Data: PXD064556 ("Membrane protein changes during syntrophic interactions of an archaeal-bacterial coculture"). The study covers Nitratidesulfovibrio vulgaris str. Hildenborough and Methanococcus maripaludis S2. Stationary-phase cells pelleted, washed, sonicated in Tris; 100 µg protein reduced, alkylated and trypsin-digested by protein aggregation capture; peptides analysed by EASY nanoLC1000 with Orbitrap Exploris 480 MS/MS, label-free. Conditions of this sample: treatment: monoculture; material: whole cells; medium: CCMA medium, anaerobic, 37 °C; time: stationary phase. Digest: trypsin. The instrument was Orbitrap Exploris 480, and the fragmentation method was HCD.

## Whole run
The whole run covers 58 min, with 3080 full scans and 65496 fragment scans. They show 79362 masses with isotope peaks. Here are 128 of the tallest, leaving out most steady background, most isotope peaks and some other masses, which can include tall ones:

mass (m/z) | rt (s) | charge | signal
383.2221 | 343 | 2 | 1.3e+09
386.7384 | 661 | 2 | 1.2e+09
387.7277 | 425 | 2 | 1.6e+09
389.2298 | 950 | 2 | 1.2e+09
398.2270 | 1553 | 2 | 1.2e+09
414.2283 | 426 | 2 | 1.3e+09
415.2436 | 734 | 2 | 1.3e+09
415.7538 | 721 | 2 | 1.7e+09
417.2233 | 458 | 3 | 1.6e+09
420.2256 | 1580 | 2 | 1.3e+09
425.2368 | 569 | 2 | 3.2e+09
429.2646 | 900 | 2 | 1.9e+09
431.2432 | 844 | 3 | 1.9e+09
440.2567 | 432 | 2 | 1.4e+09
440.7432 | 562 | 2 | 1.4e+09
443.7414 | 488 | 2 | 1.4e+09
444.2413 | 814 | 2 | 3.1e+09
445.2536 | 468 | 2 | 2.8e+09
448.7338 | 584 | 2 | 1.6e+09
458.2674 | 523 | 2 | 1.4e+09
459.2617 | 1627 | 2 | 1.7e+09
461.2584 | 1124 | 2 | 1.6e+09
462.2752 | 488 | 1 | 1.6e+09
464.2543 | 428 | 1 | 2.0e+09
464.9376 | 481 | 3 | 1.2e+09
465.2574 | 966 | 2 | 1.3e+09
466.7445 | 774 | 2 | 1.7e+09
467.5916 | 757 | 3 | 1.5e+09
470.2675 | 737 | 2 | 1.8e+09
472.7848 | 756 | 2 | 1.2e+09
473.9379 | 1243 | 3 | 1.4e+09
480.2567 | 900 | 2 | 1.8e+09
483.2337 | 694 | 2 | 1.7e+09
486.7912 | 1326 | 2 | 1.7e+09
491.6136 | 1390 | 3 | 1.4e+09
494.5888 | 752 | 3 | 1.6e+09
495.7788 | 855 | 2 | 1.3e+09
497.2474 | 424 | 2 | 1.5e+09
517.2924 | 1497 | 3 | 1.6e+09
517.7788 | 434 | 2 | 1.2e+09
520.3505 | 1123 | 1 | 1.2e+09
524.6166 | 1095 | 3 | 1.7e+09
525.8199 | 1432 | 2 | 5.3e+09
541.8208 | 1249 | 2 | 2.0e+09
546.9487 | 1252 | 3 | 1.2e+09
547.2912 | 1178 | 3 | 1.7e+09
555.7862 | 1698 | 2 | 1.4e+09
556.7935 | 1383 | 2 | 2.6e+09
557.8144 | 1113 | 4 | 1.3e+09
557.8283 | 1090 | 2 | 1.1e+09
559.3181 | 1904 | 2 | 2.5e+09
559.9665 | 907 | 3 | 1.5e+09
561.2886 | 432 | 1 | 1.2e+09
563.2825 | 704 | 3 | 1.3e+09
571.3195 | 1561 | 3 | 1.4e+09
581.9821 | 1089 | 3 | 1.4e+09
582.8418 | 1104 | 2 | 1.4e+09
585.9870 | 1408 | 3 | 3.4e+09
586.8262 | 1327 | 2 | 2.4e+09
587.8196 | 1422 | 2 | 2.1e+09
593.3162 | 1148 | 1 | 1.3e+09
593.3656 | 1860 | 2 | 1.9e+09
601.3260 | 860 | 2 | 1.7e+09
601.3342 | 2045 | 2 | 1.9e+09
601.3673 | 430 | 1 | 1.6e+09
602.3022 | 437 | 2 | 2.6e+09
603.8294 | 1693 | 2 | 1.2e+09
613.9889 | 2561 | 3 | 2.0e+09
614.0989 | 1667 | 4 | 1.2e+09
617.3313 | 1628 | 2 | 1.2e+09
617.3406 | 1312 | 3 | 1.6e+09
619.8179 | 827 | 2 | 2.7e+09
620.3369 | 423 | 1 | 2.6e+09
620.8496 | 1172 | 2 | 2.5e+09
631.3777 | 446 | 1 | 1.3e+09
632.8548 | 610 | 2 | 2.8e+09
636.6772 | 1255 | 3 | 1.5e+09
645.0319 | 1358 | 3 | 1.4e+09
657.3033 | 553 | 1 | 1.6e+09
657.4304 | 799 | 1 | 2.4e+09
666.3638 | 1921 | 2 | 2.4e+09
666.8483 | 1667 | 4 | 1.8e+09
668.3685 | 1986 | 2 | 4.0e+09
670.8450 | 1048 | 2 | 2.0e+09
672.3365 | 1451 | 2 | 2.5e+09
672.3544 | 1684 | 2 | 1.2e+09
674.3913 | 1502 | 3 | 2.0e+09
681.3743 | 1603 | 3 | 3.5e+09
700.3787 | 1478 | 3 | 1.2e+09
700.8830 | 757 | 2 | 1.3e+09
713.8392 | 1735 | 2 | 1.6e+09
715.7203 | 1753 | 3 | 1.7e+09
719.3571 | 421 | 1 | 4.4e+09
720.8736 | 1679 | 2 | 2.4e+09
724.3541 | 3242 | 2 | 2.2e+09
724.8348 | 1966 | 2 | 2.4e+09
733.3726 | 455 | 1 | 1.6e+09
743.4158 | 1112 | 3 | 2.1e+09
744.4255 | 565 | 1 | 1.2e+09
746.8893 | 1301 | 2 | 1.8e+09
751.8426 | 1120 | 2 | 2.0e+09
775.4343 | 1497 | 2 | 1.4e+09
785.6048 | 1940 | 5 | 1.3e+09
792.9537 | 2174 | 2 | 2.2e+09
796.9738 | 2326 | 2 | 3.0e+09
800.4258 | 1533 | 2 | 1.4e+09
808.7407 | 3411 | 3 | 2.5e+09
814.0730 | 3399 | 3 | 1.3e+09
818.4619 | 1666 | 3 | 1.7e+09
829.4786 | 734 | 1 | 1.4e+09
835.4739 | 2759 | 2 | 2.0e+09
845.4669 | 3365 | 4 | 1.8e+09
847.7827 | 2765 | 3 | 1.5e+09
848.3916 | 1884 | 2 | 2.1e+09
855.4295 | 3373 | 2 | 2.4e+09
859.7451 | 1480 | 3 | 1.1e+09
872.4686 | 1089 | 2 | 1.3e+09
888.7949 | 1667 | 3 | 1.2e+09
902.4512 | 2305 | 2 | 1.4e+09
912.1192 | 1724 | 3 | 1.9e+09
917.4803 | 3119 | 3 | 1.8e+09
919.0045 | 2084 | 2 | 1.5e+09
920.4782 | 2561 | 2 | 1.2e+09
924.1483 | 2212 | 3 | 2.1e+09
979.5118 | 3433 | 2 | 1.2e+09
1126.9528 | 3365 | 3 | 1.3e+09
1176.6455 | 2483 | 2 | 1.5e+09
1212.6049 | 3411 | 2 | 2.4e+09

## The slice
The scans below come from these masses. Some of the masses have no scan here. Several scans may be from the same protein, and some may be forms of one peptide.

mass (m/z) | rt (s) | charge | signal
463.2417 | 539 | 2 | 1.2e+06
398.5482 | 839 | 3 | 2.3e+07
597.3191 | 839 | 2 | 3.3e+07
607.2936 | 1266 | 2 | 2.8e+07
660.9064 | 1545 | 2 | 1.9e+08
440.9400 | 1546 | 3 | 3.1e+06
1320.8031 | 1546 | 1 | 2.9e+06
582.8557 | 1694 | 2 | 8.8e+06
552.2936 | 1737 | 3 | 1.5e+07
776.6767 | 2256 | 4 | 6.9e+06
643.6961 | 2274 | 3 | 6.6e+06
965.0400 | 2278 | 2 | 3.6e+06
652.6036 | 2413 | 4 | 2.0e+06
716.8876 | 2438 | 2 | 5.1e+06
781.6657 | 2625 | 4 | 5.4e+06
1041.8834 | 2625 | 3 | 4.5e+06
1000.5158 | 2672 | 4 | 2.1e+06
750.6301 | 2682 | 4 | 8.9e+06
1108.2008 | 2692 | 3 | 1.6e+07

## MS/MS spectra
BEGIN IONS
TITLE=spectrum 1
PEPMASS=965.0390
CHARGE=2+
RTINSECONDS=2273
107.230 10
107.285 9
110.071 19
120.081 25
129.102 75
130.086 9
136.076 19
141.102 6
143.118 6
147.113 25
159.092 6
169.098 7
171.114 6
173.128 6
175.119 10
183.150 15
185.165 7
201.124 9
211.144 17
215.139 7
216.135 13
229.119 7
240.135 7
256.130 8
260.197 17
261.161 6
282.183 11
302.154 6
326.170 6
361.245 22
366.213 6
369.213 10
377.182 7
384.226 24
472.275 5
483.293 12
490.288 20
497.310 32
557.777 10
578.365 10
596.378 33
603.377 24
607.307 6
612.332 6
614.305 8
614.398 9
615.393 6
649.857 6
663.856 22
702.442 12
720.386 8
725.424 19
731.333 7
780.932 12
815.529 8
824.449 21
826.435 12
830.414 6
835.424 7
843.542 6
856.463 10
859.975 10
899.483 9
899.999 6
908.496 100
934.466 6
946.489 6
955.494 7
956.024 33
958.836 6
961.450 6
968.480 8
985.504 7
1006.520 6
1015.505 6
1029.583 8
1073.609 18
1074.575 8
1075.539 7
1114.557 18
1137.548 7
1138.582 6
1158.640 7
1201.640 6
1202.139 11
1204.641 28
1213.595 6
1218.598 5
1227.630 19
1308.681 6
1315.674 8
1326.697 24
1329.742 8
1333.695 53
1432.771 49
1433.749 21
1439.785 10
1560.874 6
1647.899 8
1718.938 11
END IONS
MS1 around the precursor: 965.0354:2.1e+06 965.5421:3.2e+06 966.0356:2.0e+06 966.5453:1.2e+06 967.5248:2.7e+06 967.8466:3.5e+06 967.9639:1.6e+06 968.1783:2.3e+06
Labelled peaks:
  147.11 y1 +K
  260.20 y2 +L
  361.25 y3 +T
  490.29 y4 +E
  603.38 y5 +I
  702.44 y6 +V
  815.53 y7 +I
  1073.61 y9 +EE
  1204.64 y10 +M
  1333.70 y11 +E
  1432.77 y12 +V
  1560.87 y13 +K
  780.93 y13++
  1647.90 y14 +S
  824.45 y14++
  1718.94 y15 +A
  859.98 y15++
  908.50 y16++ +P
  211.14 b2 +IP
  282.18 b3 +A
  369.21 b4 +S
  497.31 b5 +K
  596.38 b6 +V
  725.42 b7 +E
  856.46 b8 +M
  985.50 b9 +E
  1114.56 b10 +E
  557.78 b10++
  1227.63 b11 +I
  1326.70 b12 +V
  663.86 b12++
  1439.79 b13 +I
  720.39 b13++
  129.10 y1-H2O
  130.09 y1-NH3
  472.28 y4-H2O
  1315.67 y11-H2O
  899.48 y16-H2O++
  578.37 b6-H2O
  968.48 b9-NH3
  1308.68 b12-H2O
  826.44 b15-H2O++
  183.15 a2
  956.02 precursor-H2O++
  141.10 int(PA-CO)
  169.10 int(PA)
  201.12 int(VE-CO)
  215.14 int(TL)
  216.14 int(SK)
  229.12 int(VE)
  256.13 int(PAS)
  384.23 int(PASK)
  483.29 int(PASKV)
Leading candidate: IPASKVEMEEIVIETLK
P(correct): 99%
Protein: Branched-chain-amino-acid aminotransferase (ilvE, Q6M0Y6)

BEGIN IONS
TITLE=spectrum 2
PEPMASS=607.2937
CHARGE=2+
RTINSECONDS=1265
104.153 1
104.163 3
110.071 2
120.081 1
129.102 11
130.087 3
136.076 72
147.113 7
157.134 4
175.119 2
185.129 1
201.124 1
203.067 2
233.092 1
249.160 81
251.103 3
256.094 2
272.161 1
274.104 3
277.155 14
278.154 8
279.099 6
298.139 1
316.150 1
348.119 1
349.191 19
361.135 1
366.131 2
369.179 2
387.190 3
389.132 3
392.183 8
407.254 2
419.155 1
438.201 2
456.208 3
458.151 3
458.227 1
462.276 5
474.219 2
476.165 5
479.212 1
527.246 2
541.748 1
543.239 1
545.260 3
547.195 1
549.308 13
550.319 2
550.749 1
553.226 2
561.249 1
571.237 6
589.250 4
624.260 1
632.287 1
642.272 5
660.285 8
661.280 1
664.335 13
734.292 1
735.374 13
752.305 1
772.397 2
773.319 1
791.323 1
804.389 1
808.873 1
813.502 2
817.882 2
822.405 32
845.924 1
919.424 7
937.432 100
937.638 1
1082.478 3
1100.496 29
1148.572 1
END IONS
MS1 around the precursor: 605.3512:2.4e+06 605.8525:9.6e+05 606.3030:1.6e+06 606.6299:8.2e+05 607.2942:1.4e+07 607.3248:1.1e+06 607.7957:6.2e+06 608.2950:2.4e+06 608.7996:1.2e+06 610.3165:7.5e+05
Labelled peaks:
  147.11 y1 +K
  278.15 y2 +M
  349.19 y3 +A
  462.28 y4 +I
  549.31 y5 +S
  664.34 y6 +D
  735.37 y7 +A
  822.41 y8 +S
  937.43 y9 +D
  1100.50 y10 +Y
  550.75 y10++
  277.16 b2 +LY
  392.18 b3 +D
  479.21 b4 +S
  752.31 b7 +ADS
  129.10 y1-H2O
  130.09 y1-NH3
  804.39 y8-H2O
  919.42 y9-H2O
  1082.48 y10-H2O
  541.75 y10-H2O++
  249.16 a2
  157.13 int(IA-CO)
  185.13 int(IA)
  201.12 int(SI)
  203.07 int(DS)
  251.10 int(YD-CO)
  256.09 int(DSA-H2O)
  272.16 int(SIA)
  274.10 int(DSA)
  279.10 int(YD)
  298.14 int(DSI-H2O)
  316.15 int(DSI)
  348.12 int(YDS-H2O)
  361.14 int(SADS)
  366.13 int(YDS)
  387.19 int(ADSI)
  389.13 int(DSAD)
  136.08 immonium Y
Leading candidate: LYDSADSIAMK
P(correct): 50%
Competing matches: LYDSADSLAMK (prob. 50%)
Leucine and isoleucine cannot be told apart here.
Protein: Branched-chain-amino-acid aminotransferase (ilvE, Q6M0Y6)

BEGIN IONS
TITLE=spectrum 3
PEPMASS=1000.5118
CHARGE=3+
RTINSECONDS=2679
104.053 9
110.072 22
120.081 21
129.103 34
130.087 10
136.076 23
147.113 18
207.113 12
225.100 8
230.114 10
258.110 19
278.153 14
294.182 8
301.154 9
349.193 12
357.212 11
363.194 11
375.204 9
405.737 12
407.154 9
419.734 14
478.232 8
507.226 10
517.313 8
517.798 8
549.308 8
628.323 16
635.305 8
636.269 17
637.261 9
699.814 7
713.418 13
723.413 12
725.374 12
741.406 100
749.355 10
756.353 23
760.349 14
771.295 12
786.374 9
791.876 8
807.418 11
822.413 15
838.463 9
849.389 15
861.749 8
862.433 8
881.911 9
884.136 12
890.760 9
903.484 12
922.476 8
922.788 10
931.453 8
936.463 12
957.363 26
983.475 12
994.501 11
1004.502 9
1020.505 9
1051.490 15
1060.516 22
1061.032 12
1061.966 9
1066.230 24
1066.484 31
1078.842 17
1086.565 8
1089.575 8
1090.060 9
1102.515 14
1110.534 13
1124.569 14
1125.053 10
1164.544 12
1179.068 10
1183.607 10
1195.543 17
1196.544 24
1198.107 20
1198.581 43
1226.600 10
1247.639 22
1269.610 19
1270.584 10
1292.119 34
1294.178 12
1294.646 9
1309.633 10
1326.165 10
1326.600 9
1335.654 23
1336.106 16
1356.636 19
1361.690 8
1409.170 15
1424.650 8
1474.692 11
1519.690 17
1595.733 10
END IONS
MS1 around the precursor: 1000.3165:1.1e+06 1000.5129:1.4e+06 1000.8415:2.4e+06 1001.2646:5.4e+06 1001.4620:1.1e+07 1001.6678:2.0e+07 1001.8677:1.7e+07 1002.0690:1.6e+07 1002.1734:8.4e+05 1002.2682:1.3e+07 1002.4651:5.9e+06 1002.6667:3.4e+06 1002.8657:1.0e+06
Labelled peaks:
  147.11 y1 +K
  278.15 y2 +M
  349.19 y3 +A
  549.31 y5 +SI
  822.41 y8 +SAD
  1060.52 y18++
  1124.57 y19++ +K
  1198.11 y20++ +F
  1247.64 y21++ +V
  407.15 b4
  1269.61 b22++
  1326.17 b23++ +I
  1361.69 b24++ +A
  129.10 y1-H2O
  130.09 y1-NH3
  1196.54 y11-NH3
  862.43 b8-H2O
  207.11 a2
  994.50 precursor-H2O+++
  104.05 immonium M
  110.07 immonium H
  120.08 immonium F
  136.08 immonium Y
Leading candidate: AYDGVVFKLEEHIERLYDSADSIAMK
P(correct): 45%
Competing matches: AYDGVVFKLEEHIERLYDSADSLAMK (prob. 45%)
Leucine and isoleucine cannot be told apart here.
Protein: Branched-chain-amino-acid aminotransferase (ilvE, Q6M0Y6)
Likely also present: ADAFGNDISDMLIEDMNK/2 at m/z 999.95, with b3 258.11, y4 507.23, y5 636.27, y6 749.36, y10 1195.54

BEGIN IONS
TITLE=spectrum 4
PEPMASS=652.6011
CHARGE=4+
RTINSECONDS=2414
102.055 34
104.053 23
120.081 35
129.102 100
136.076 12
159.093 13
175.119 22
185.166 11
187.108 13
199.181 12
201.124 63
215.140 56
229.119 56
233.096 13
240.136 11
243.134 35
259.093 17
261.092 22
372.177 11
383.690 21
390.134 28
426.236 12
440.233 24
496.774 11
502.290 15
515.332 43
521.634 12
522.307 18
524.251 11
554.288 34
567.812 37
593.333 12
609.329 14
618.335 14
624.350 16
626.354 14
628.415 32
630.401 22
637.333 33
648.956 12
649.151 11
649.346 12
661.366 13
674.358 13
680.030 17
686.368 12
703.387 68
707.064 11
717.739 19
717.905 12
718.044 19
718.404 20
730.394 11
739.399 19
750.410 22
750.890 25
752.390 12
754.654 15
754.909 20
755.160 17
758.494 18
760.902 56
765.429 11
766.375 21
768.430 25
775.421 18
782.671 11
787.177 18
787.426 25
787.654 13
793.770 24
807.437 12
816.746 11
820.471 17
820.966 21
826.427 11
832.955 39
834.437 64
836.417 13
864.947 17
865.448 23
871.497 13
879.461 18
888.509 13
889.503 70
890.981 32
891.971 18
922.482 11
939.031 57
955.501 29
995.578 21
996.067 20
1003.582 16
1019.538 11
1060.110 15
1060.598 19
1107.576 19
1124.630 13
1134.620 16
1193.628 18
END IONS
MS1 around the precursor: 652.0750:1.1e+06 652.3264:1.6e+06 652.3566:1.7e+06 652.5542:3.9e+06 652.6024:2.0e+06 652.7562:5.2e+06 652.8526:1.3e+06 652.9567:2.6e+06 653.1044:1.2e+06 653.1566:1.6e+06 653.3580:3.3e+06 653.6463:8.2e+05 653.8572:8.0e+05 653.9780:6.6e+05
Labelled peaks:
  175.12 y1 +R
  522.31 y4 +AYI
  637.33 y5 +D
  765.43 y6 +K
  496.77 y8++ +NL
  1193.63 y10 +SN
  661.37 y11++ +K
  717.91 y12++ +L
  768.43 y13++ +T
  832.96 y14++ +E
  889.50 y15++ +I
  593.33 y15+++
  939.03 y16++ +V
  626.35 y16+++
  995.58 y17++ +I
  1060.11 y18++ +E
  707.06 y18+++
  1124.63 y19++ +E
  793.77 y20+++ +M
  229.12 b2 +VE
  865.45 b15++
  201.12 a2
  372.18 int(EEI)
  390.13 int(EME)
  102.06 immonium E
  104.05 immonium M
  136.08 immonium Y
  718.40 y12++ 13C
Leading candidate: VEMEEIVIETLKSNNLKDAYIR
P(correct): 99%
Protein: Branched-chain-amino-acid aminotransferase (ilvE, Q6M0Y6)

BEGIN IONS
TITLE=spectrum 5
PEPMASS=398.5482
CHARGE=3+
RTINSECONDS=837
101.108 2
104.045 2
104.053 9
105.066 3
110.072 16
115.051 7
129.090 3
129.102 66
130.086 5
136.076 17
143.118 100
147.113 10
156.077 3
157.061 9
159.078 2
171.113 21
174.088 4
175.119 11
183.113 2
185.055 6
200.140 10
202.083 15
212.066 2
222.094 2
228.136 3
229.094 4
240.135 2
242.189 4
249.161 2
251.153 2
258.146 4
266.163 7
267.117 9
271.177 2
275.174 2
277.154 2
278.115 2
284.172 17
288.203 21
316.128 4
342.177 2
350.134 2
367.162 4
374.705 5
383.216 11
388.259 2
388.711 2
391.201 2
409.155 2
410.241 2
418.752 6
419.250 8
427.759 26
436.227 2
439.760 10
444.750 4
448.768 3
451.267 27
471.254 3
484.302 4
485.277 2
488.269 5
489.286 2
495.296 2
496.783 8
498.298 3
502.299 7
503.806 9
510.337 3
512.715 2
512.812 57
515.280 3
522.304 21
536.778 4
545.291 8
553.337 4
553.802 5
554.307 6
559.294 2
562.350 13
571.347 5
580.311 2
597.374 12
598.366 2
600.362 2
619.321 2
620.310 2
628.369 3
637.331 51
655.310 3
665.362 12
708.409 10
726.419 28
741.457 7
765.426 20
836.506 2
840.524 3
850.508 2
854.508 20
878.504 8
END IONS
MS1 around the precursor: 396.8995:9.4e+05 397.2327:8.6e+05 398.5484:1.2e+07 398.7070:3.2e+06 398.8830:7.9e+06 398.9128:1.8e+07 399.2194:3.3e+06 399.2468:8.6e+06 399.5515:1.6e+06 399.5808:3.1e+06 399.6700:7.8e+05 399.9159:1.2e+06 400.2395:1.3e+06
Relative to scan 4, the neutral mass is about 1413.75 Da lighter. The peaks in common include that scan's y1, y4, y5, y6 and y8++.
Labelled peaks:
  175.12 y1 +R
  288.20 y2 +I
  451.27 y3 +Y
  522.30 y4 +A
  637.33 y5 +D
  765.43 y6 +K
  383.22 y6++
  878.50 y7 +L
  439.76 y7++
  496.78 y8++ +N
  553.80 y9++ +N
  202.08 b2 +SN
  316.13 b3 +N
  271.18 y2-NH3
  619.32 y5-H2O
  620.31 y5-NH3
  374.71 y6-NH3++
  488.27 y8-NH3++
  545.29 y9-NH3++
  185.06 b2-NH3
  655.31 b6-NH3
  174.09 a2
  342.18 int(NNL)
  350.13 int(DAY)
  471.25 int(NLKD)
  101.11 immonium K
  136.08 immonium Y
  554.31 y9++ 13C
Leading candidate: SNNLKDAYIR
P(correct): 99%
Protein: Branched-chain-amino-acid aminotransferase (ilvE, Q6M0Y6)
Likely also present: AVGIKESLIHK/3 at m/z 398.91, with y1 147.11, b2 171.11, b3 228.14, y2 284.17, y4 510.34, y5 597.37, y6 726.42, y7 854.51

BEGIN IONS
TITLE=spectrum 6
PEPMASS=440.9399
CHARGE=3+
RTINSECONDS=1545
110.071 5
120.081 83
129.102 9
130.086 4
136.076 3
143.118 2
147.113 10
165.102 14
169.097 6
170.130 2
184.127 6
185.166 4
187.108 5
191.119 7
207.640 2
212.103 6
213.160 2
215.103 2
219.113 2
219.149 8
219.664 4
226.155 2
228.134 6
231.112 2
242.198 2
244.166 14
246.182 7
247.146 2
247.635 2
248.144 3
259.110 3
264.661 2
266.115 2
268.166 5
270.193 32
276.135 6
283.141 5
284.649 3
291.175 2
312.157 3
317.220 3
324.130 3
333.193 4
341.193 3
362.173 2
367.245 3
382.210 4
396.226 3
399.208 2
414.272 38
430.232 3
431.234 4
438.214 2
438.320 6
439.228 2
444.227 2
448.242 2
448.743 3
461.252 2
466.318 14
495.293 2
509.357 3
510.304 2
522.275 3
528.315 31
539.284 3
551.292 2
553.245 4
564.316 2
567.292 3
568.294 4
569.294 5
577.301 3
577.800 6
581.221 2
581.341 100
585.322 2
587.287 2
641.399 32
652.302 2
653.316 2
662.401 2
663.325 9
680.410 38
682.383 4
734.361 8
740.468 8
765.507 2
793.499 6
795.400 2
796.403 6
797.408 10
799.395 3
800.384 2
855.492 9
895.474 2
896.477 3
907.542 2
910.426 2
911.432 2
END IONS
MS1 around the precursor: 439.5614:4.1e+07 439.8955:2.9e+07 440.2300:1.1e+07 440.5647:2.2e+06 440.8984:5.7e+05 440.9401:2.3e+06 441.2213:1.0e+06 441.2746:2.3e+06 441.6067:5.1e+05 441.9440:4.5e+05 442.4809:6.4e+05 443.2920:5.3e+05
Labelled peaks:
  147.11 y1 +K
  246.18 y2 +V
  317.22 y3 +A
  414.27 y4 +P
  207.64 y4++
  528.32 y5 +N
  264.66 y5++
  641.40 y6 +L
  740.47 y7 +V
  855.49 y8 +D
  270.19 b2 +RL
  367.25 b3 +P
  184.13 b3++
  466.32 b4 +V
  581.34 b5 +D
  291.18 b5++
  680.41 b6 +V
  793.50 b7 +L
  907.54 b8 +N
  129.10 y1-H2O
  130.09 y1-NH3
  564.32 b5-NH3
  662.40 b6-H2O
  242.20 a2
  438.32 a4
  169.10 int(PA)
  185.17 int(VL-CO)
  187.11 int(VD-CO)
  212.10 int(NP)
  213.16 int(VL)
  215.10 int(VD)
  228.13 int(LN)
  268.17 int(PAV)
  283.14 int(NPA)
  312.16 int(PVD)
  382.21 int(NPAV)
  396.23 int(LNPA)
Leading candidate: RLPVDVLNPAVK
P(correct): 99%
Protein: Branched-chain-amino-acid aminotransferase (ilvE, Q6M0Y6)
Likely also present: FQFVDIHGEPK/3 at m/z 439.56, with y2 244.17, b2 276.14, y4 430.23, b4 522.28, y5 567.29, y7 795.40

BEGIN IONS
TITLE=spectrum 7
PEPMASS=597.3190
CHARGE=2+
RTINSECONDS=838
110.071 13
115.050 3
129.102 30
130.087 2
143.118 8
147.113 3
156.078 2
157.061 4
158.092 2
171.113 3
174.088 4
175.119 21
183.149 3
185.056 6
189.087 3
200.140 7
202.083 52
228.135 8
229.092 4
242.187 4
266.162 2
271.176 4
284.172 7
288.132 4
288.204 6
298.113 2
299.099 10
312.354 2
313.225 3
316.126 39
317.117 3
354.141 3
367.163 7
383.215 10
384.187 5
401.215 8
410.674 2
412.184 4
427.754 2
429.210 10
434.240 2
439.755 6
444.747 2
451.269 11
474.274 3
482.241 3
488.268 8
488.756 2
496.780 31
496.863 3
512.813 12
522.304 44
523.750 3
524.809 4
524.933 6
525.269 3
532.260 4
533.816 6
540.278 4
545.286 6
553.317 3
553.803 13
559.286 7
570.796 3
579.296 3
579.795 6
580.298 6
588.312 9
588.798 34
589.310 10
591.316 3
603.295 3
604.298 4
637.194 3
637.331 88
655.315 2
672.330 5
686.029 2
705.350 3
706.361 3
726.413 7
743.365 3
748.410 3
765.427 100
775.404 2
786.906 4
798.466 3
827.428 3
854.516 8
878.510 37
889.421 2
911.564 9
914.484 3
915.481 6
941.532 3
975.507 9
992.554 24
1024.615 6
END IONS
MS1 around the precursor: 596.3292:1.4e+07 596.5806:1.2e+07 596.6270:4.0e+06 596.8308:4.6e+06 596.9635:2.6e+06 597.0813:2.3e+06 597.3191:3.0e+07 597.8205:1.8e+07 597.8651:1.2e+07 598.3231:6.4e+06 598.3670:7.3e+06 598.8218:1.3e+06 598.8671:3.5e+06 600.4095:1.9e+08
The same neutral mass as scan 5, in a different charge state and at about the same time. Shared peaks include scan 5's y4, y5, y6, y6++, y7, y7++, y8++ and y9++.
Labelled peaks:
  175.12 y1 +R
  288.20 y2 +I
  451.27 y3 +Y
  522.30 y4 +A
  637.33 y5 +D
  765.43 y6 +K
  383.22 y6++
  878.51 y7 +L
  439.76 y7++
  992.55 y8 +N
  496.78 y8++
  553.80 y9++ +N
  202.08 b2 +SN
  316.13 b3 +N
  429.21 b4 +L
  672.33 b6 +KD
  743.37 b7 +A
  158.09 y1-NH3
  271.18 y2-NH3
  434.24 y3-NH3
  488.27 y8-NH3++
  545.29 y9-NH3++
  185.06 b2-NH3
  298.11 b3-H2O
  299.10 b3-NH3
  412.18 b4-NH3
  540.28 b5-NH3
  174.09 a2
  288.13 a3
  401.22 a4
  588.31 precursor-H2O++
  588.80 precursor-NH3++
  200.14 int(NL-CO)
  228.14 int(NL)
  229.09 int(NN)
  242.19 int(LK)
Leading candidate: SNNLKDAYIR
P(correct): 99%
Protein: Branched-chain-amino-acid aminotransferase (ilvE, Q6M0Y6)

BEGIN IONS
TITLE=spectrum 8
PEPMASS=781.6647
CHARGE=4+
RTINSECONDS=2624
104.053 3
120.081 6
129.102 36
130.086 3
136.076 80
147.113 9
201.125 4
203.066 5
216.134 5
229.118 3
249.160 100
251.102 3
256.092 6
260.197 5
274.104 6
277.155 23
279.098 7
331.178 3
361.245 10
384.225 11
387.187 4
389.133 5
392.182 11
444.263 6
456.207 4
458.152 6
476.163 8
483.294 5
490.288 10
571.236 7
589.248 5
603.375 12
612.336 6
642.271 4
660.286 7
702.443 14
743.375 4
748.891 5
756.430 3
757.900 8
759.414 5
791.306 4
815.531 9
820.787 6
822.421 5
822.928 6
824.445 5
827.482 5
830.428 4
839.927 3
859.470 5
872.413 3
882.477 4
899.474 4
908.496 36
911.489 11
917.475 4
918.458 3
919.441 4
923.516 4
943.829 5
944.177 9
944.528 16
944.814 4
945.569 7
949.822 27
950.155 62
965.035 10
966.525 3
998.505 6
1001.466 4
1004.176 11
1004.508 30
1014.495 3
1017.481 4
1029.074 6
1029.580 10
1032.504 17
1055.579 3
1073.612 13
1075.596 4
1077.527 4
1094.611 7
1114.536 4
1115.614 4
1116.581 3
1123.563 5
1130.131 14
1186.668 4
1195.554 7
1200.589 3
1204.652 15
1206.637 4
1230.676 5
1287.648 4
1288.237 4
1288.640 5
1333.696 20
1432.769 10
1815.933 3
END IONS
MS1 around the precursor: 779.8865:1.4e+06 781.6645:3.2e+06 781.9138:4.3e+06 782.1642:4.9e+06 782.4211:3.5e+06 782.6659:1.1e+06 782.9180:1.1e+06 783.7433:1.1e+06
Against scan 1, the neutral mass is about 1194.57 Da heavier. Recurring here: scan 1's y6, y7, y9, y10, y11, y12, y14++ and y16++.
Labelled peaks:
  147.11 y1 +K
  260.20 y2 +L
  361.25 y3 +T
  490.29 y4 +E
  603.38 y5 +I
  702.44 y6 +V
  815.53 y7 +I
  1073.61 y9 +EE
  1204.65 y10 +M
  1333.70 y11 +E
  1432.77 y12 +V
  824.45 y14++ +SK
  908.50 y16++ +PA
  965.04 y17++ +I
  1029.07 y18++ +K
  1094.61 y19++ +M
  1130.13 y20++ +A
  1186.67 y21++ +I
  882.48 y24+++ +ADS
  911.49 y25+++ +S
  949.82 y26+++ +D
  1004.18 y27+++ +Y
  277.16 b2 +LY
  392.18 b3 +D
  1195.55 b11
  129.10 y1-H2O
  130.09 y1-NH3
  249.16 a2
  201.13 int(SI)
  203.07 int(DS)
  216.13 int(SK)
  229.12 int(VE)
  251.10 int(YD-CO)
  256.09 int(DSA-H2O)
  274.10 int(DSA)
  279.10 int(YD)
  331.18 int(AMK)
  384.23 int(PASK)
  387.19 int(ADSI)
  389.13 int(DSAD)
  444.26 int(IAMK)
  483.29 int(PASKV)
  612.34 int(PASKVE)
  104.05 immonium M
  136.08 immonium Y
  950.16 y26+++ 13C
  1004.51 y27+++ 13C
  1029.58 y18++ 13C
Leading candidate: LYDSADSIAMKIPASKVEMEEIVIETLK
P(correct): 99%
Protein: Branched-chain-amino-acid aminotransferase (ilvE, Q6M0Y6)

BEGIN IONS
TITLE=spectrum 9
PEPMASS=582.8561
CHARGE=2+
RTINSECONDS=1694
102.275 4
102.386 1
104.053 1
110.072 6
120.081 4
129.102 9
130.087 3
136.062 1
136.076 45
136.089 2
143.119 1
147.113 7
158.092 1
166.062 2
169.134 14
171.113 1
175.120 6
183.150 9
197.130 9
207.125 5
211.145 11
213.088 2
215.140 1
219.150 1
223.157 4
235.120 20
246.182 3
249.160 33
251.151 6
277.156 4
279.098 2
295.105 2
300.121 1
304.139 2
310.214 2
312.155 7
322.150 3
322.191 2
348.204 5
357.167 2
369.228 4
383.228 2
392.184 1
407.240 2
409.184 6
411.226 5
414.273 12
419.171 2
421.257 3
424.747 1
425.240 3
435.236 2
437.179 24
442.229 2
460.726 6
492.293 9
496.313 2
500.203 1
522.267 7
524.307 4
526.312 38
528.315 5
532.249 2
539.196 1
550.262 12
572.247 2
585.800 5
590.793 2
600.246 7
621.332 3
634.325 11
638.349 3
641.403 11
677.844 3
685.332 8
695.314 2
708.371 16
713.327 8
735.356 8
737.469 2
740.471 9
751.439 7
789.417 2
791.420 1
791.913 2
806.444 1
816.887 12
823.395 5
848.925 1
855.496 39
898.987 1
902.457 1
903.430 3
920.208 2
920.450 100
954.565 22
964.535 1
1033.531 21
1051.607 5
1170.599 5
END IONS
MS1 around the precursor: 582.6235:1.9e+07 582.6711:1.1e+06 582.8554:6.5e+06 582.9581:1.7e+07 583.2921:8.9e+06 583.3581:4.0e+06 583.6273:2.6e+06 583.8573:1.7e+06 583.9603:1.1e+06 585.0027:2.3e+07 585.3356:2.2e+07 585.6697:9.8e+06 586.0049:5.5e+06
Against scan 6, this peptide measures about 156.10 Da lighter. Shared peaks include scan 6's y1, y2, y4, y5, y6, y7 and y8. Shifted by that mass: scan 6's b3 to 211.15 (b2 here), b4 to 310.21 (b3 here), b5 to 425.24 (b4 here), b6 to 524.31 (b5 here), b8 to 751.44 (b7 here).
Labelled peaks:
  147.11 y1 +K
  246.18 y2 +V
  414.27 y4 +PA
  528.32 y5 +N
  641.40 y6 +L
  740.47 y7 +V
  855.50 y8 +D
  954.57 y9 +V
  526.31 y10++ +P
  211.15 b2 +LP
  310.21 b3 +V
  425.24 b4 +D
  524.31 b5 +V
  751.44 b7 +LN
  129.10 y1-H2O
  130.09 y1-NH3
  183.15 a2
  496.31 a5
  312.16 int(PVD)
  411.23 int(PVDV)
  442.23 int(DVLN)
  638.35 int(PVDVLN)
Leading candidate: LPVDVLNPAVK
P(correct): 99%
Protein: Branched-chain-amino-acid aminotransferase (ilvE, Q6M0Y6)
Likely also present: LYDSPHLPDSEAVFR/3 at m/z 582.62, with y1 175.12, b2 277.16, y2 322.19, b3 392.18, y3 421.26, y4 492.29, y6 708.37, b6 713.33, y7 823.40, y8 920.45, y9 1033.53, y10 1170.60

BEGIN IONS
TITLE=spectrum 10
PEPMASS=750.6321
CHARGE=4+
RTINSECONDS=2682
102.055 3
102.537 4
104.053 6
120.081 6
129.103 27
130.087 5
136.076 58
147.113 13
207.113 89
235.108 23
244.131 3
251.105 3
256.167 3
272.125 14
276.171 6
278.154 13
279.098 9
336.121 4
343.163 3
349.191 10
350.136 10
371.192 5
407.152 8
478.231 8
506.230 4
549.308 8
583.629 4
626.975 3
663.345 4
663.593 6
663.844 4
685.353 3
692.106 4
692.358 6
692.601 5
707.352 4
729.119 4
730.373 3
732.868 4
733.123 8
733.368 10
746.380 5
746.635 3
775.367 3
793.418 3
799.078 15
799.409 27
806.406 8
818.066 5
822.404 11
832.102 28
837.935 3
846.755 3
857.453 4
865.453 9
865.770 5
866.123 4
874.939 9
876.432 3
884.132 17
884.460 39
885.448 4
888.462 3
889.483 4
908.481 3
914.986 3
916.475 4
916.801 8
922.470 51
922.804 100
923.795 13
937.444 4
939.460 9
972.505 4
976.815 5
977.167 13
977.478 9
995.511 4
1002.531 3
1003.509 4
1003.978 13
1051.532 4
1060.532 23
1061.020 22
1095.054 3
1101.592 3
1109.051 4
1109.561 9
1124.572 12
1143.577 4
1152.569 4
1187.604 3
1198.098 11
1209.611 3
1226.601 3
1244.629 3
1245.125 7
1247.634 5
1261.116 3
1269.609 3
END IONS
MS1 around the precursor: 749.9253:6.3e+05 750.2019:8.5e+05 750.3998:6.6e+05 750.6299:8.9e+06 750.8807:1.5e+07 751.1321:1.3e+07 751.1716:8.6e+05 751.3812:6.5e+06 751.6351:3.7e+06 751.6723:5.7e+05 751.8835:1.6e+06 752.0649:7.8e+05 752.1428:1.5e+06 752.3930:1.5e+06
Labelled peaks:
  147.11 y1 +K
  278.15 y2 +M
  349.19 y3 +A
  549.31 y5 +SI
  822.40 y8 +SAD
  937.44 y9 +D
  685.35 y12++ +RLY
  806.41 y14++ +IE
  874.94 y15++ +H
  583.63 y15+++
  939.46 y16++ +E
  1003.98 y17++ +E
  1060.53 y18++ +L
  707.35 y18+++
  1124.57 y19++ +K
  1198.10 y20++ +F
  799.08 y20+++
  1247.63 y21++ +V
  832.10 y21+++
  884.13 y23+++ +GV
  663.35 y23++++
  922.47 y24+++ +D
  692.11 y24++++
  976.82 y25+++ +Y
  732.87 y25++++
  235.11 b2 +AY
  350.14 b3 +D
  407.15 b4 +G
  506.23 b5 +V
  1269.61 b22++
  846.76 b22+++
  129.10 y1-H2O
  130.09 y1-NH3
  1051.53 y18-H2O++
  885.45 b15-NH3++
  1261.12 b22-NH3++
  207.11 a2
  478.23 a5
  746.38 precursor-NH3++++
  251.11 int(YD-CO)
  256.17 int(GVV)
  272.13 int(DGV)
  276.17 int(FK)
  279.10 int(YD)
  336.12 int(YDG)
  371.19 int(DGVV)
  102.06 immonium E
  104.05 immonium M
  120.08 immonium F
  136.08 immonium Y
  663.59 y23++++ 13C
  663.84 y23++++ 13C2
  692.36 y24++++ 13C
  733.12 y25++++ 13C
  733.37 y25++++ 13C2
  746.64 precursor-NH3++++ 13C
  799.41 y20+++ 13C
  884.46 y23+++ 13C
  922.80 y24+++ 13C
Leading candidate: AYDGVVFKLEEHIERLYDSADSIAMK
P(correct): 50%
Competing matches: AYDGVVFKLEEHIERLYDSADSLAMK (prob. 50%)
Leucine and isoleucine cannot be told apart here.
Protein: Branched-chain-amino-acid aminotransferase (ilvE, Q6M0Y6)

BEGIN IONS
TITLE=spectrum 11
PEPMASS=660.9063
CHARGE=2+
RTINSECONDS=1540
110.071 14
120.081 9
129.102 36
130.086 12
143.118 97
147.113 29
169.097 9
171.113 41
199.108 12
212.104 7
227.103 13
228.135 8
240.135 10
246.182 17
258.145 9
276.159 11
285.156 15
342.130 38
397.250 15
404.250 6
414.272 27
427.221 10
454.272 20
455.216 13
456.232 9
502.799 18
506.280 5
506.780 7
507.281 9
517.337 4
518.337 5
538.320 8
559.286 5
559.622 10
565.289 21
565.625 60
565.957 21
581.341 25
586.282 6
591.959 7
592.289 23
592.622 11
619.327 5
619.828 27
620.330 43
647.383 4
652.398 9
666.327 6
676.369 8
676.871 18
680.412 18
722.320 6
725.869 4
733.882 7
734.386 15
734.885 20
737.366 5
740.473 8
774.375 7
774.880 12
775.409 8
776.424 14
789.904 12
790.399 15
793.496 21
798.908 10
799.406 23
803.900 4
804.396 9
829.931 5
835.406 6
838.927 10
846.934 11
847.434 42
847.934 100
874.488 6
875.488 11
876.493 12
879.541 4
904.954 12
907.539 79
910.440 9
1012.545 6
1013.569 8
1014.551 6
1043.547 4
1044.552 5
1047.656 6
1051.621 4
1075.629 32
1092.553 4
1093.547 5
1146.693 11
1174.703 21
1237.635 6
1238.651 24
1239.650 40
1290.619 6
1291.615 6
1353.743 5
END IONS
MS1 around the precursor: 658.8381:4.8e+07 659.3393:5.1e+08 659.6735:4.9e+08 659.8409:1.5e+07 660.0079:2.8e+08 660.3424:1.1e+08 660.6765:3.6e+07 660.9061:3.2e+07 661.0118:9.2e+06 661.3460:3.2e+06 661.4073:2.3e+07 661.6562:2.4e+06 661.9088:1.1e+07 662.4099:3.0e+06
The same neutral mass as scan 6, at another charge and at about the same time. The peaks in common include that scan's b5, b6, b7, b8, y1, y2, y4 and y7.
Labelled peaks:
  147.11 y1 +K
  246.18 y2 +V
  414.27 y4 +PA
  740.47 y7 +VLN
  1051.62 y10 +PVD
  581.34 b5
  680.41 b6 +V
  793.50 b7 +L
  397.25 b7++
  907.54 b8 +N
  454.27 b8++
  502.80 b9++ +P
  1075.63 b10 +A
  538.32 b10++
  1174.70 b11 +V
  129.10 y1-H2O
  130.09 y1-NH3
  1146.69 y11-H2O
  879.54 a8
  652.40 precursor-NH3++
Leading candidate: RLPVDVLNPAVK
P(correct): 99%
Protein: Branched-chain-amino-acid aminotransferase (ilvE, Q6M0Y6)
Likely also present: GLNPEDLPEHVEELKEK/3 at m/z 659.34, with b2 171.11, y2 276.16, b3 285.16, y3 404.25, y4 517.34, y7 874.49

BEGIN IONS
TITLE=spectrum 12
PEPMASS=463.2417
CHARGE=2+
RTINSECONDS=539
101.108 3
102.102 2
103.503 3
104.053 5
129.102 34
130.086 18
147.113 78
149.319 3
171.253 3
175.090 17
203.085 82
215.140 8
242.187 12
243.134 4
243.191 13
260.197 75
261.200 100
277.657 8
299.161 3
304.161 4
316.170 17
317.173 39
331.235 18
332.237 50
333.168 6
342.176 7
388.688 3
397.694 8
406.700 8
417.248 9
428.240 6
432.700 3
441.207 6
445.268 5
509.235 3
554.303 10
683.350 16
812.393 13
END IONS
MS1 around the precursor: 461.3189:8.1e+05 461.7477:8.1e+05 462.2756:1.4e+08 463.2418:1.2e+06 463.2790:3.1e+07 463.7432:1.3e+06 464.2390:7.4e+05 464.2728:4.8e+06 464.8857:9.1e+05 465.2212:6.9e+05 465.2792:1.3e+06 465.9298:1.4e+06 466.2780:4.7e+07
Labelled peaks:
  304.16 y2 +ER
  417.25 y3 +I
  554.30 y4 +H
  277.66 y4++
  683.35 y5 +E
  342.18 y5++
  812.39 y6 +E
  406.70 y6++
  243.13 b2 +LE
  509.24 b4 +EH
  333.17 y5-H2O++
  397.69 y6-H2O++
  215.14 a2
Leading candidate: LEEHIER
P(correct): 85%
Protein: Branched-chain-amino-acid aminotransferase (ilvE, Q6M0Y6)

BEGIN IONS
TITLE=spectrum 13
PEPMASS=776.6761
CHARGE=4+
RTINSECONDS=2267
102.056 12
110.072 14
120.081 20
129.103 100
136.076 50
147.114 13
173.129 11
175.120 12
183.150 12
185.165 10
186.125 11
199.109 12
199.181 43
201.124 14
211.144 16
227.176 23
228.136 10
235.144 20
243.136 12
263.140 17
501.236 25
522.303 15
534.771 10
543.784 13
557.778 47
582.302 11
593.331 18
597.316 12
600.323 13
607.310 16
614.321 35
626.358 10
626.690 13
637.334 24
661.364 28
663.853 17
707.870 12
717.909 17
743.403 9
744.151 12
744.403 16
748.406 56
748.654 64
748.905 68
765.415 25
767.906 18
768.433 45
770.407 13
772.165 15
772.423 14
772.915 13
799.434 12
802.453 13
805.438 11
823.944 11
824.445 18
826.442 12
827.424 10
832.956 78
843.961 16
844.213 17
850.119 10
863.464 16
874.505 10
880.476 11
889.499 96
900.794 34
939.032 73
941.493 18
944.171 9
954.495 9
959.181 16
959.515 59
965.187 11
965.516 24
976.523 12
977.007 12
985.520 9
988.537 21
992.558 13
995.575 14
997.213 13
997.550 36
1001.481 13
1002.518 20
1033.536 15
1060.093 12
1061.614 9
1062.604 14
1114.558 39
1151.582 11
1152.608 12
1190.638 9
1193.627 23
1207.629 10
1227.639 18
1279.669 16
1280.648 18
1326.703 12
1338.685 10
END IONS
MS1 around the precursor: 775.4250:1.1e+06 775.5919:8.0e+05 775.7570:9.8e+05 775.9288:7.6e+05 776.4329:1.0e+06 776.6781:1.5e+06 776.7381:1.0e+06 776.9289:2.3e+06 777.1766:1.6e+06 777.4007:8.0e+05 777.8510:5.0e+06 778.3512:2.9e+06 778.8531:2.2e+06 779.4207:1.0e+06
Relative to scan 4, this peptide measures about 496.30 Da heavier. Shared peaks include scan 4's y13++, y14++, y15++, y15+++, y16++, y16+++, y17++ and y18++.
Labelled peaks:
  175.12 y1 +R
  522.30 y4 +AYI
  637.33 y5 +D
  992.56 y8 +NLK
  1193.63 y10 +SN
  597.32 y10++
  661.36 y11++ +K
  717.91 y12++ +L
  768.43 y13++ +T
  832.96 y14++ +E
  889.50 y15++ +I
  593.33 y15+++
  939.03 y16++ +V
  626.36 y16+++
  995.58 y17++ +I
  1060.09 y18++ +E
  965.19 y25+++
  997.55 y26+++ +P
  211.14 b2 +IP
  985.52 b9
  1114.56 b10 +E
  557.78 b10++
  1227.64 b11 +I
  614.32 b11++
  1326.70 b12 +V
  663.85 b12++
  748.41 y6-NH3
  823.94 y14-H2O++
  824.45 y14-NH3++
  826.44 b15-H2O++
  183.15 a2
  772.17 precursor-H2O++++
  772.42 precursor-NH3++++
  228.14 int(NL)
  243.14 int(EI)
  102.06 immonium E
  136.08 immonium Y
  626.69 y16+++ 13C
  965.52 y25+++ 13C
Leading candidate: IPASKVEMEEIVIETLKSNNLKDAYIR
P(correct): 99%
Protein: Branched-chain-amino-acid aminotransferase (ilvE, Q6M0Y6)

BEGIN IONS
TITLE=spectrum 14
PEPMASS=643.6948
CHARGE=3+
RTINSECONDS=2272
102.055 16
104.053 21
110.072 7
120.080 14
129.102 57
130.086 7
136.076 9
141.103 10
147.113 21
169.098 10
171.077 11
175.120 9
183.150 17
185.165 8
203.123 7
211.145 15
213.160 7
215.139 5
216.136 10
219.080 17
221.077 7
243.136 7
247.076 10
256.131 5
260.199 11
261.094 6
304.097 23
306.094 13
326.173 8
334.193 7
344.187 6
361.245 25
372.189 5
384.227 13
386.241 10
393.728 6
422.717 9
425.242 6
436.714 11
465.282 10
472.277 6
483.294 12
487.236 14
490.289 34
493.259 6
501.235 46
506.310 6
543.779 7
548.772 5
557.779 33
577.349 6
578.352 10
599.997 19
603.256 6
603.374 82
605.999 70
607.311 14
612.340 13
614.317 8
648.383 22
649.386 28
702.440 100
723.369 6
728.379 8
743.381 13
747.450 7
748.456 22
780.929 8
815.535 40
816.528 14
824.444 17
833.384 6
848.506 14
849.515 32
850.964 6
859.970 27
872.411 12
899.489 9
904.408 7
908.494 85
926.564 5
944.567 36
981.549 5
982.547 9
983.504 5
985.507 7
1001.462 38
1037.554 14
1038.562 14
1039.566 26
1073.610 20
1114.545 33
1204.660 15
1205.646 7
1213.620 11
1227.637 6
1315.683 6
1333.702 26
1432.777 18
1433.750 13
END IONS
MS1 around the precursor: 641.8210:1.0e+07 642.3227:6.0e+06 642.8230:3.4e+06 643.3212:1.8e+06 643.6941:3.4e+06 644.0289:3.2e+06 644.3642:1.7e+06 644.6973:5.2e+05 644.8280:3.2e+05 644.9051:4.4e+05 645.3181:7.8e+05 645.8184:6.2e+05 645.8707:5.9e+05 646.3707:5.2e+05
Same neutral mass as scan 1, in a different charge state and at about the same time. Shared peaks include scan 1's y9, y10, y11, y12, y13++, y14++, y15++ and y16++.
Labelled peaks:
  147.11 y1 +K
  260.20 y2 +L
  361.25 y3 +T
  490.29 y4 +E
  603.37 y5 +I
  702.44 y6 +V
  815.54 y7 +I
  944.57 y8 +E
  1073.61 y9 +E
  1204.66 y10 +M
  1333.70 y11 +E
  1432.78 y12 +V
  780.93 y13++ +K
  824.44 y14++ +S
  859.97 y15++ +A
  908.49 y16++ +P
  606.00 y16+++
  211.15 b2 +IP
  985.51 b9
  493.26 b9++
  1114.55 b10 +E
  557.78 b10++
  1227.64 b11 +I
  614.32 b11++
  129.10 y1-H2O
  130.09 y1-NH3
  472.28 y4-H2O
  926.56 y8-H2O
  1315.68 y11-H2O
  850.96 y15-H2O++
  899.49 y16-H2O++
  548.77 b10-H2O++
  183.15 a2
  141.10 int(PA-CO)
  169.10 int(PA)
  185.17 int(IV-CO)
  213.16 int(IV)
  215.14 int(TL)
  216.14 int(SK)
  243.14 int(EI)
  256.13 int(PAS)
  261.09 int(EM)
  384.23 int(PASK)
  386.24 int(ASKV)
  483.29 int(PASKV)
  612.34 int(PASKVE)
  102.06 immonium E
  104.05 immonium M
Leading candidate: IPASKVEMEEIVIETLK
P(correct): 99%
Protein: Branched-chain-amino-acid aminotransferase (ilvE, Q6M0Y6)

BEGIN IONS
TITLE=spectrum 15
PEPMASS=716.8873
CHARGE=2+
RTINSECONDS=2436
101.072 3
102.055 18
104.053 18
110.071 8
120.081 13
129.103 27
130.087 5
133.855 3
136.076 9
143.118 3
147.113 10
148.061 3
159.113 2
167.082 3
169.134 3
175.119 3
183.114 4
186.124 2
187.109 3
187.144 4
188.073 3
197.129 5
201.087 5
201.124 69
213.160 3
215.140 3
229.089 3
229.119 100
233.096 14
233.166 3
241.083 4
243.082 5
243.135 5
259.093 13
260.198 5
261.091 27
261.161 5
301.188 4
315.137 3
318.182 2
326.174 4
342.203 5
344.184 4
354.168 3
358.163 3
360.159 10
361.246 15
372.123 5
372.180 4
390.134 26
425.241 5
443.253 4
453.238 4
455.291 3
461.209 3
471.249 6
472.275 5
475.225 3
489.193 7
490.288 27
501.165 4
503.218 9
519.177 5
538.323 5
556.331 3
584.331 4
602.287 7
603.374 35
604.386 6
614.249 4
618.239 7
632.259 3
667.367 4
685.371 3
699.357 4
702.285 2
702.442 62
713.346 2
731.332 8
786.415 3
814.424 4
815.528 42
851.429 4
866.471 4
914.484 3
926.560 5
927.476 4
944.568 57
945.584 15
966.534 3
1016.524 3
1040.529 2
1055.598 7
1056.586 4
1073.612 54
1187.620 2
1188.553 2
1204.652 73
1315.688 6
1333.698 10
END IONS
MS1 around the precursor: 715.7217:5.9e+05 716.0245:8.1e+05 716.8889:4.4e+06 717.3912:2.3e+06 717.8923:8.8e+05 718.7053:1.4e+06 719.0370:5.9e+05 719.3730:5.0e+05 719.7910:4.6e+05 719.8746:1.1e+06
Compared with scan 14, this peptide measures about 496.30 Da lighter. Shared peaks include scan 14's y4, y5, y6, y7, y8, y9, y10 and y11. Shifted by that mass: that scan's b11 to 731.33 (b6 here).
Labelled peaks:
  147.11 y1 +K
  260.20 y2 +L
  361.25 y3 +T
  490.29 y4 +E
  603.37 y5 +I
  702.44 y6 +V
  815.53 y7 +I
  944.57 y8 +E
  1073.61 y9 +E
  1204.65 y10 +M
  1333.70 y11 +E
  229.12 b2 +VE
  360.16 b3 +M
  731.33 b6 +EEI
  129.10 y1-H2O
  130.09 y1-NH3
  472.28 y4-H2O
  926.56 y8-H2O
  1055.60 y9-H2O
  1056.59 y9-NH3
  1187.62 y10-NH3
  1315.69 y11-H2O
  201.12 a2
  187.14 int(TL-CO)
  197.13 int(TL-H2O)
  213.16 int(IV)
  215.14 int(TL)
  233.10 int(EM-CO)
  241.08 int(EE-H2O)
  243.08 int(EM-H2O)
  243.14 int(EI)
  259.09 int(EE)
  261.09 int(EM)
  326.17 int(IET-H2O)
  342.20 int(EIV)
  344.18 int(IET)
  354.17 int(EEI-H2O)
  372.12 int(EME-H2O)
  372.18 int(EEI)
  390.13 int(EME)
  443.25 int(VIET)
  455.29 int(EIVI)
  471.25 int(EEIV)
  503.22 int(MEEI)
  519.18 int(EMEE)
  102.06 immonium E
  104.05 immonium M
Leading candidate: VEMEEIVIETLK
P(correct): 99%
Protein: Branched-chain-amino-acid aminotransferase (ilvE, Q6M0Y6)

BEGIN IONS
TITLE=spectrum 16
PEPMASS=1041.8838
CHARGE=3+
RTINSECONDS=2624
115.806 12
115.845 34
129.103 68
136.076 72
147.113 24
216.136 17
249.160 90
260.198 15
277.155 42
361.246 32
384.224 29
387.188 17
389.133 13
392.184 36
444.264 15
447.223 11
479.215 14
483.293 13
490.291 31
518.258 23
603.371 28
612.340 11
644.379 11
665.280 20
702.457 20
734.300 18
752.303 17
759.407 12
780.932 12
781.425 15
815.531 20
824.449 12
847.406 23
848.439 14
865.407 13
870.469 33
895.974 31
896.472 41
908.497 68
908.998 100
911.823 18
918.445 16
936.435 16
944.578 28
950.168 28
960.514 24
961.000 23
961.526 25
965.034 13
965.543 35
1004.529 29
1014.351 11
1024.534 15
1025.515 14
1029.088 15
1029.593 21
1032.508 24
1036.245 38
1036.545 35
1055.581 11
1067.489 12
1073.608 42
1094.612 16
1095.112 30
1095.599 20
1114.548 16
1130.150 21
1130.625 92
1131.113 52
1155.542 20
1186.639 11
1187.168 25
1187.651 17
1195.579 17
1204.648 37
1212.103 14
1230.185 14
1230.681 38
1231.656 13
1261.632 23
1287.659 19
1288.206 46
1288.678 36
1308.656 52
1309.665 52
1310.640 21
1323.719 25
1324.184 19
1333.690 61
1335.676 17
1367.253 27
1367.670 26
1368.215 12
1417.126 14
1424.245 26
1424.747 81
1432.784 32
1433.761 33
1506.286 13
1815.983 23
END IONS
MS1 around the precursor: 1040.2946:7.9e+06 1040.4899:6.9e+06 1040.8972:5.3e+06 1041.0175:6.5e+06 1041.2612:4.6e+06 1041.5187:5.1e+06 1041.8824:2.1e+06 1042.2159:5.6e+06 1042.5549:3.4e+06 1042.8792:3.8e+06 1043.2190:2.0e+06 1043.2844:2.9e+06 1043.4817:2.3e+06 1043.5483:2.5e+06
Same neutral mass as scan 8, at another charge and at about the same time. The peaks in common include scan 8's y10, y11, y12, y14++, y16++, y17++, y18++ and y19++.
Labelled peaks:
  147.11 y1 +K
  260.20 y2 +L
  361.25 y3 +T
  490.29 y4 +E
  603.37 y5 +I
  815.53 y7 +IV
  944.58 y8 +E
  1073.61 y9 +E
  1204.65 y10 +M
  1333.69 y11 +E
  1432.78 y12 +V
  780.93 y13++ +K
  824.45 y14++ +S
  1815.98 y16 +PA
  908.50 y16++
  965.03 y17++ +I
  1029.09 y18++ +K
  1094.61 y19++ +M
  1230.19 y22++ +SIA
  1424.25 y26++
  277.16 b2 +LY
  392.18 b3 +D
  479.22 b4 +S
  665.28 b6 +AD
  752.30 b7 +S
  865.41 b8 +I
  936.44 b9 +A
  1067.49 b10 +M
  1195.58 b11 +K
  1308.66 b12 +I
  895.97 b17++
  129.10 y1-H2O
  734.30 b7-H2O
  249.16 a2
  384.22 int(PASK)
  387.19 int(ADSI)
  389.13 int(DSAD)
  444.26 int(IAMK)
  483.29 int(PASKV)
  612.34 int(PASKVE)
  136.08 immonium Y
  896.47 b17++ 13C
  909.00 y16++ 13C
  1029.59 y18++ 13C
  1095.11 y19++ 13C
  1230.68 y22++ 13C
  1309.67 b12 13C
  1424.75 y26++ 13C
Leading candidate: LYDSADSIAMKIPASKVEMEEIVIETLK
P(correct): 99%
Protein: Branched-chain-amino-acid aminotransferase (ilvE, Q6M0Y6)

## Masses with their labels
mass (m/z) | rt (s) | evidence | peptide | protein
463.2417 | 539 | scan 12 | LEEHIER | ilvE
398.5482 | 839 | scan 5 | SNNLKDAYIR | ilvE
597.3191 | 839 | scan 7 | SNNLKDAYIR | ilvE
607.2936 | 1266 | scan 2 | LYDSADSIAMK (I or L uncertain) | ilvE
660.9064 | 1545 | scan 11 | RLPVDVLNPAVK | ilvE
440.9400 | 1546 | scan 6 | RLPVDVLNPAVK | ilvE
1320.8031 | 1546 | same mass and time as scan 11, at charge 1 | RLPVDVLNPAVK | ilvE
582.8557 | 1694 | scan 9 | LPVDVLNPAVK | ilvE
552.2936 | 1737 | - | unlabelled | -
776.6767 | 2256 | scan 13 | IPASKVEMEEIVIETLKSNNLKDAYIR | ilvE
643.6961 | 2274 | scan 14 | IPASKVEMEEIVIETLK | ilvE
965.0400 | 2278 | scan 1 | IPASKVEMEEIVIETLK | ilvE
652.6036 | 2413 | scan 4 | VEMEEIVIETLKSNNLKDAYIR | ilvE
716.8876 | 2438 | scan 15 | VEMEEIVIETLK | ilvE
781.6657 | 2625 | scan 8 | LYDSADSIAMKIPASKVEMEEIVIETLK | ilvE
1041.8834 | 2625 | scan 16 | LYDSADSIAMKIPASKVEMEEIVIETLK | ilvE
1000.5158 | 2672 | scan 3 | AYDGVVFKLEEHIERLYDSADSIAMK (I or L uncertain) | ilvE
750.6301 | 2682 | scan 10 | AYDGVVFKLEEHIERLYDSADSIAMK (I or L uncertain) | ilvE
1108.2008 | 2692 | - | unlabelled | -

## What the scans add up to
- Scans 1, 2, 3, 4, 5, 6, 7, 8, 9, 10, 11, 12, 13, 14, 15 and 16: 11 peptides of Branched-chain-amino-acid aminotransferase (ilvE, Q6M0Y6). These scans cover residues 36-88 and 135-146 of its 287 residues.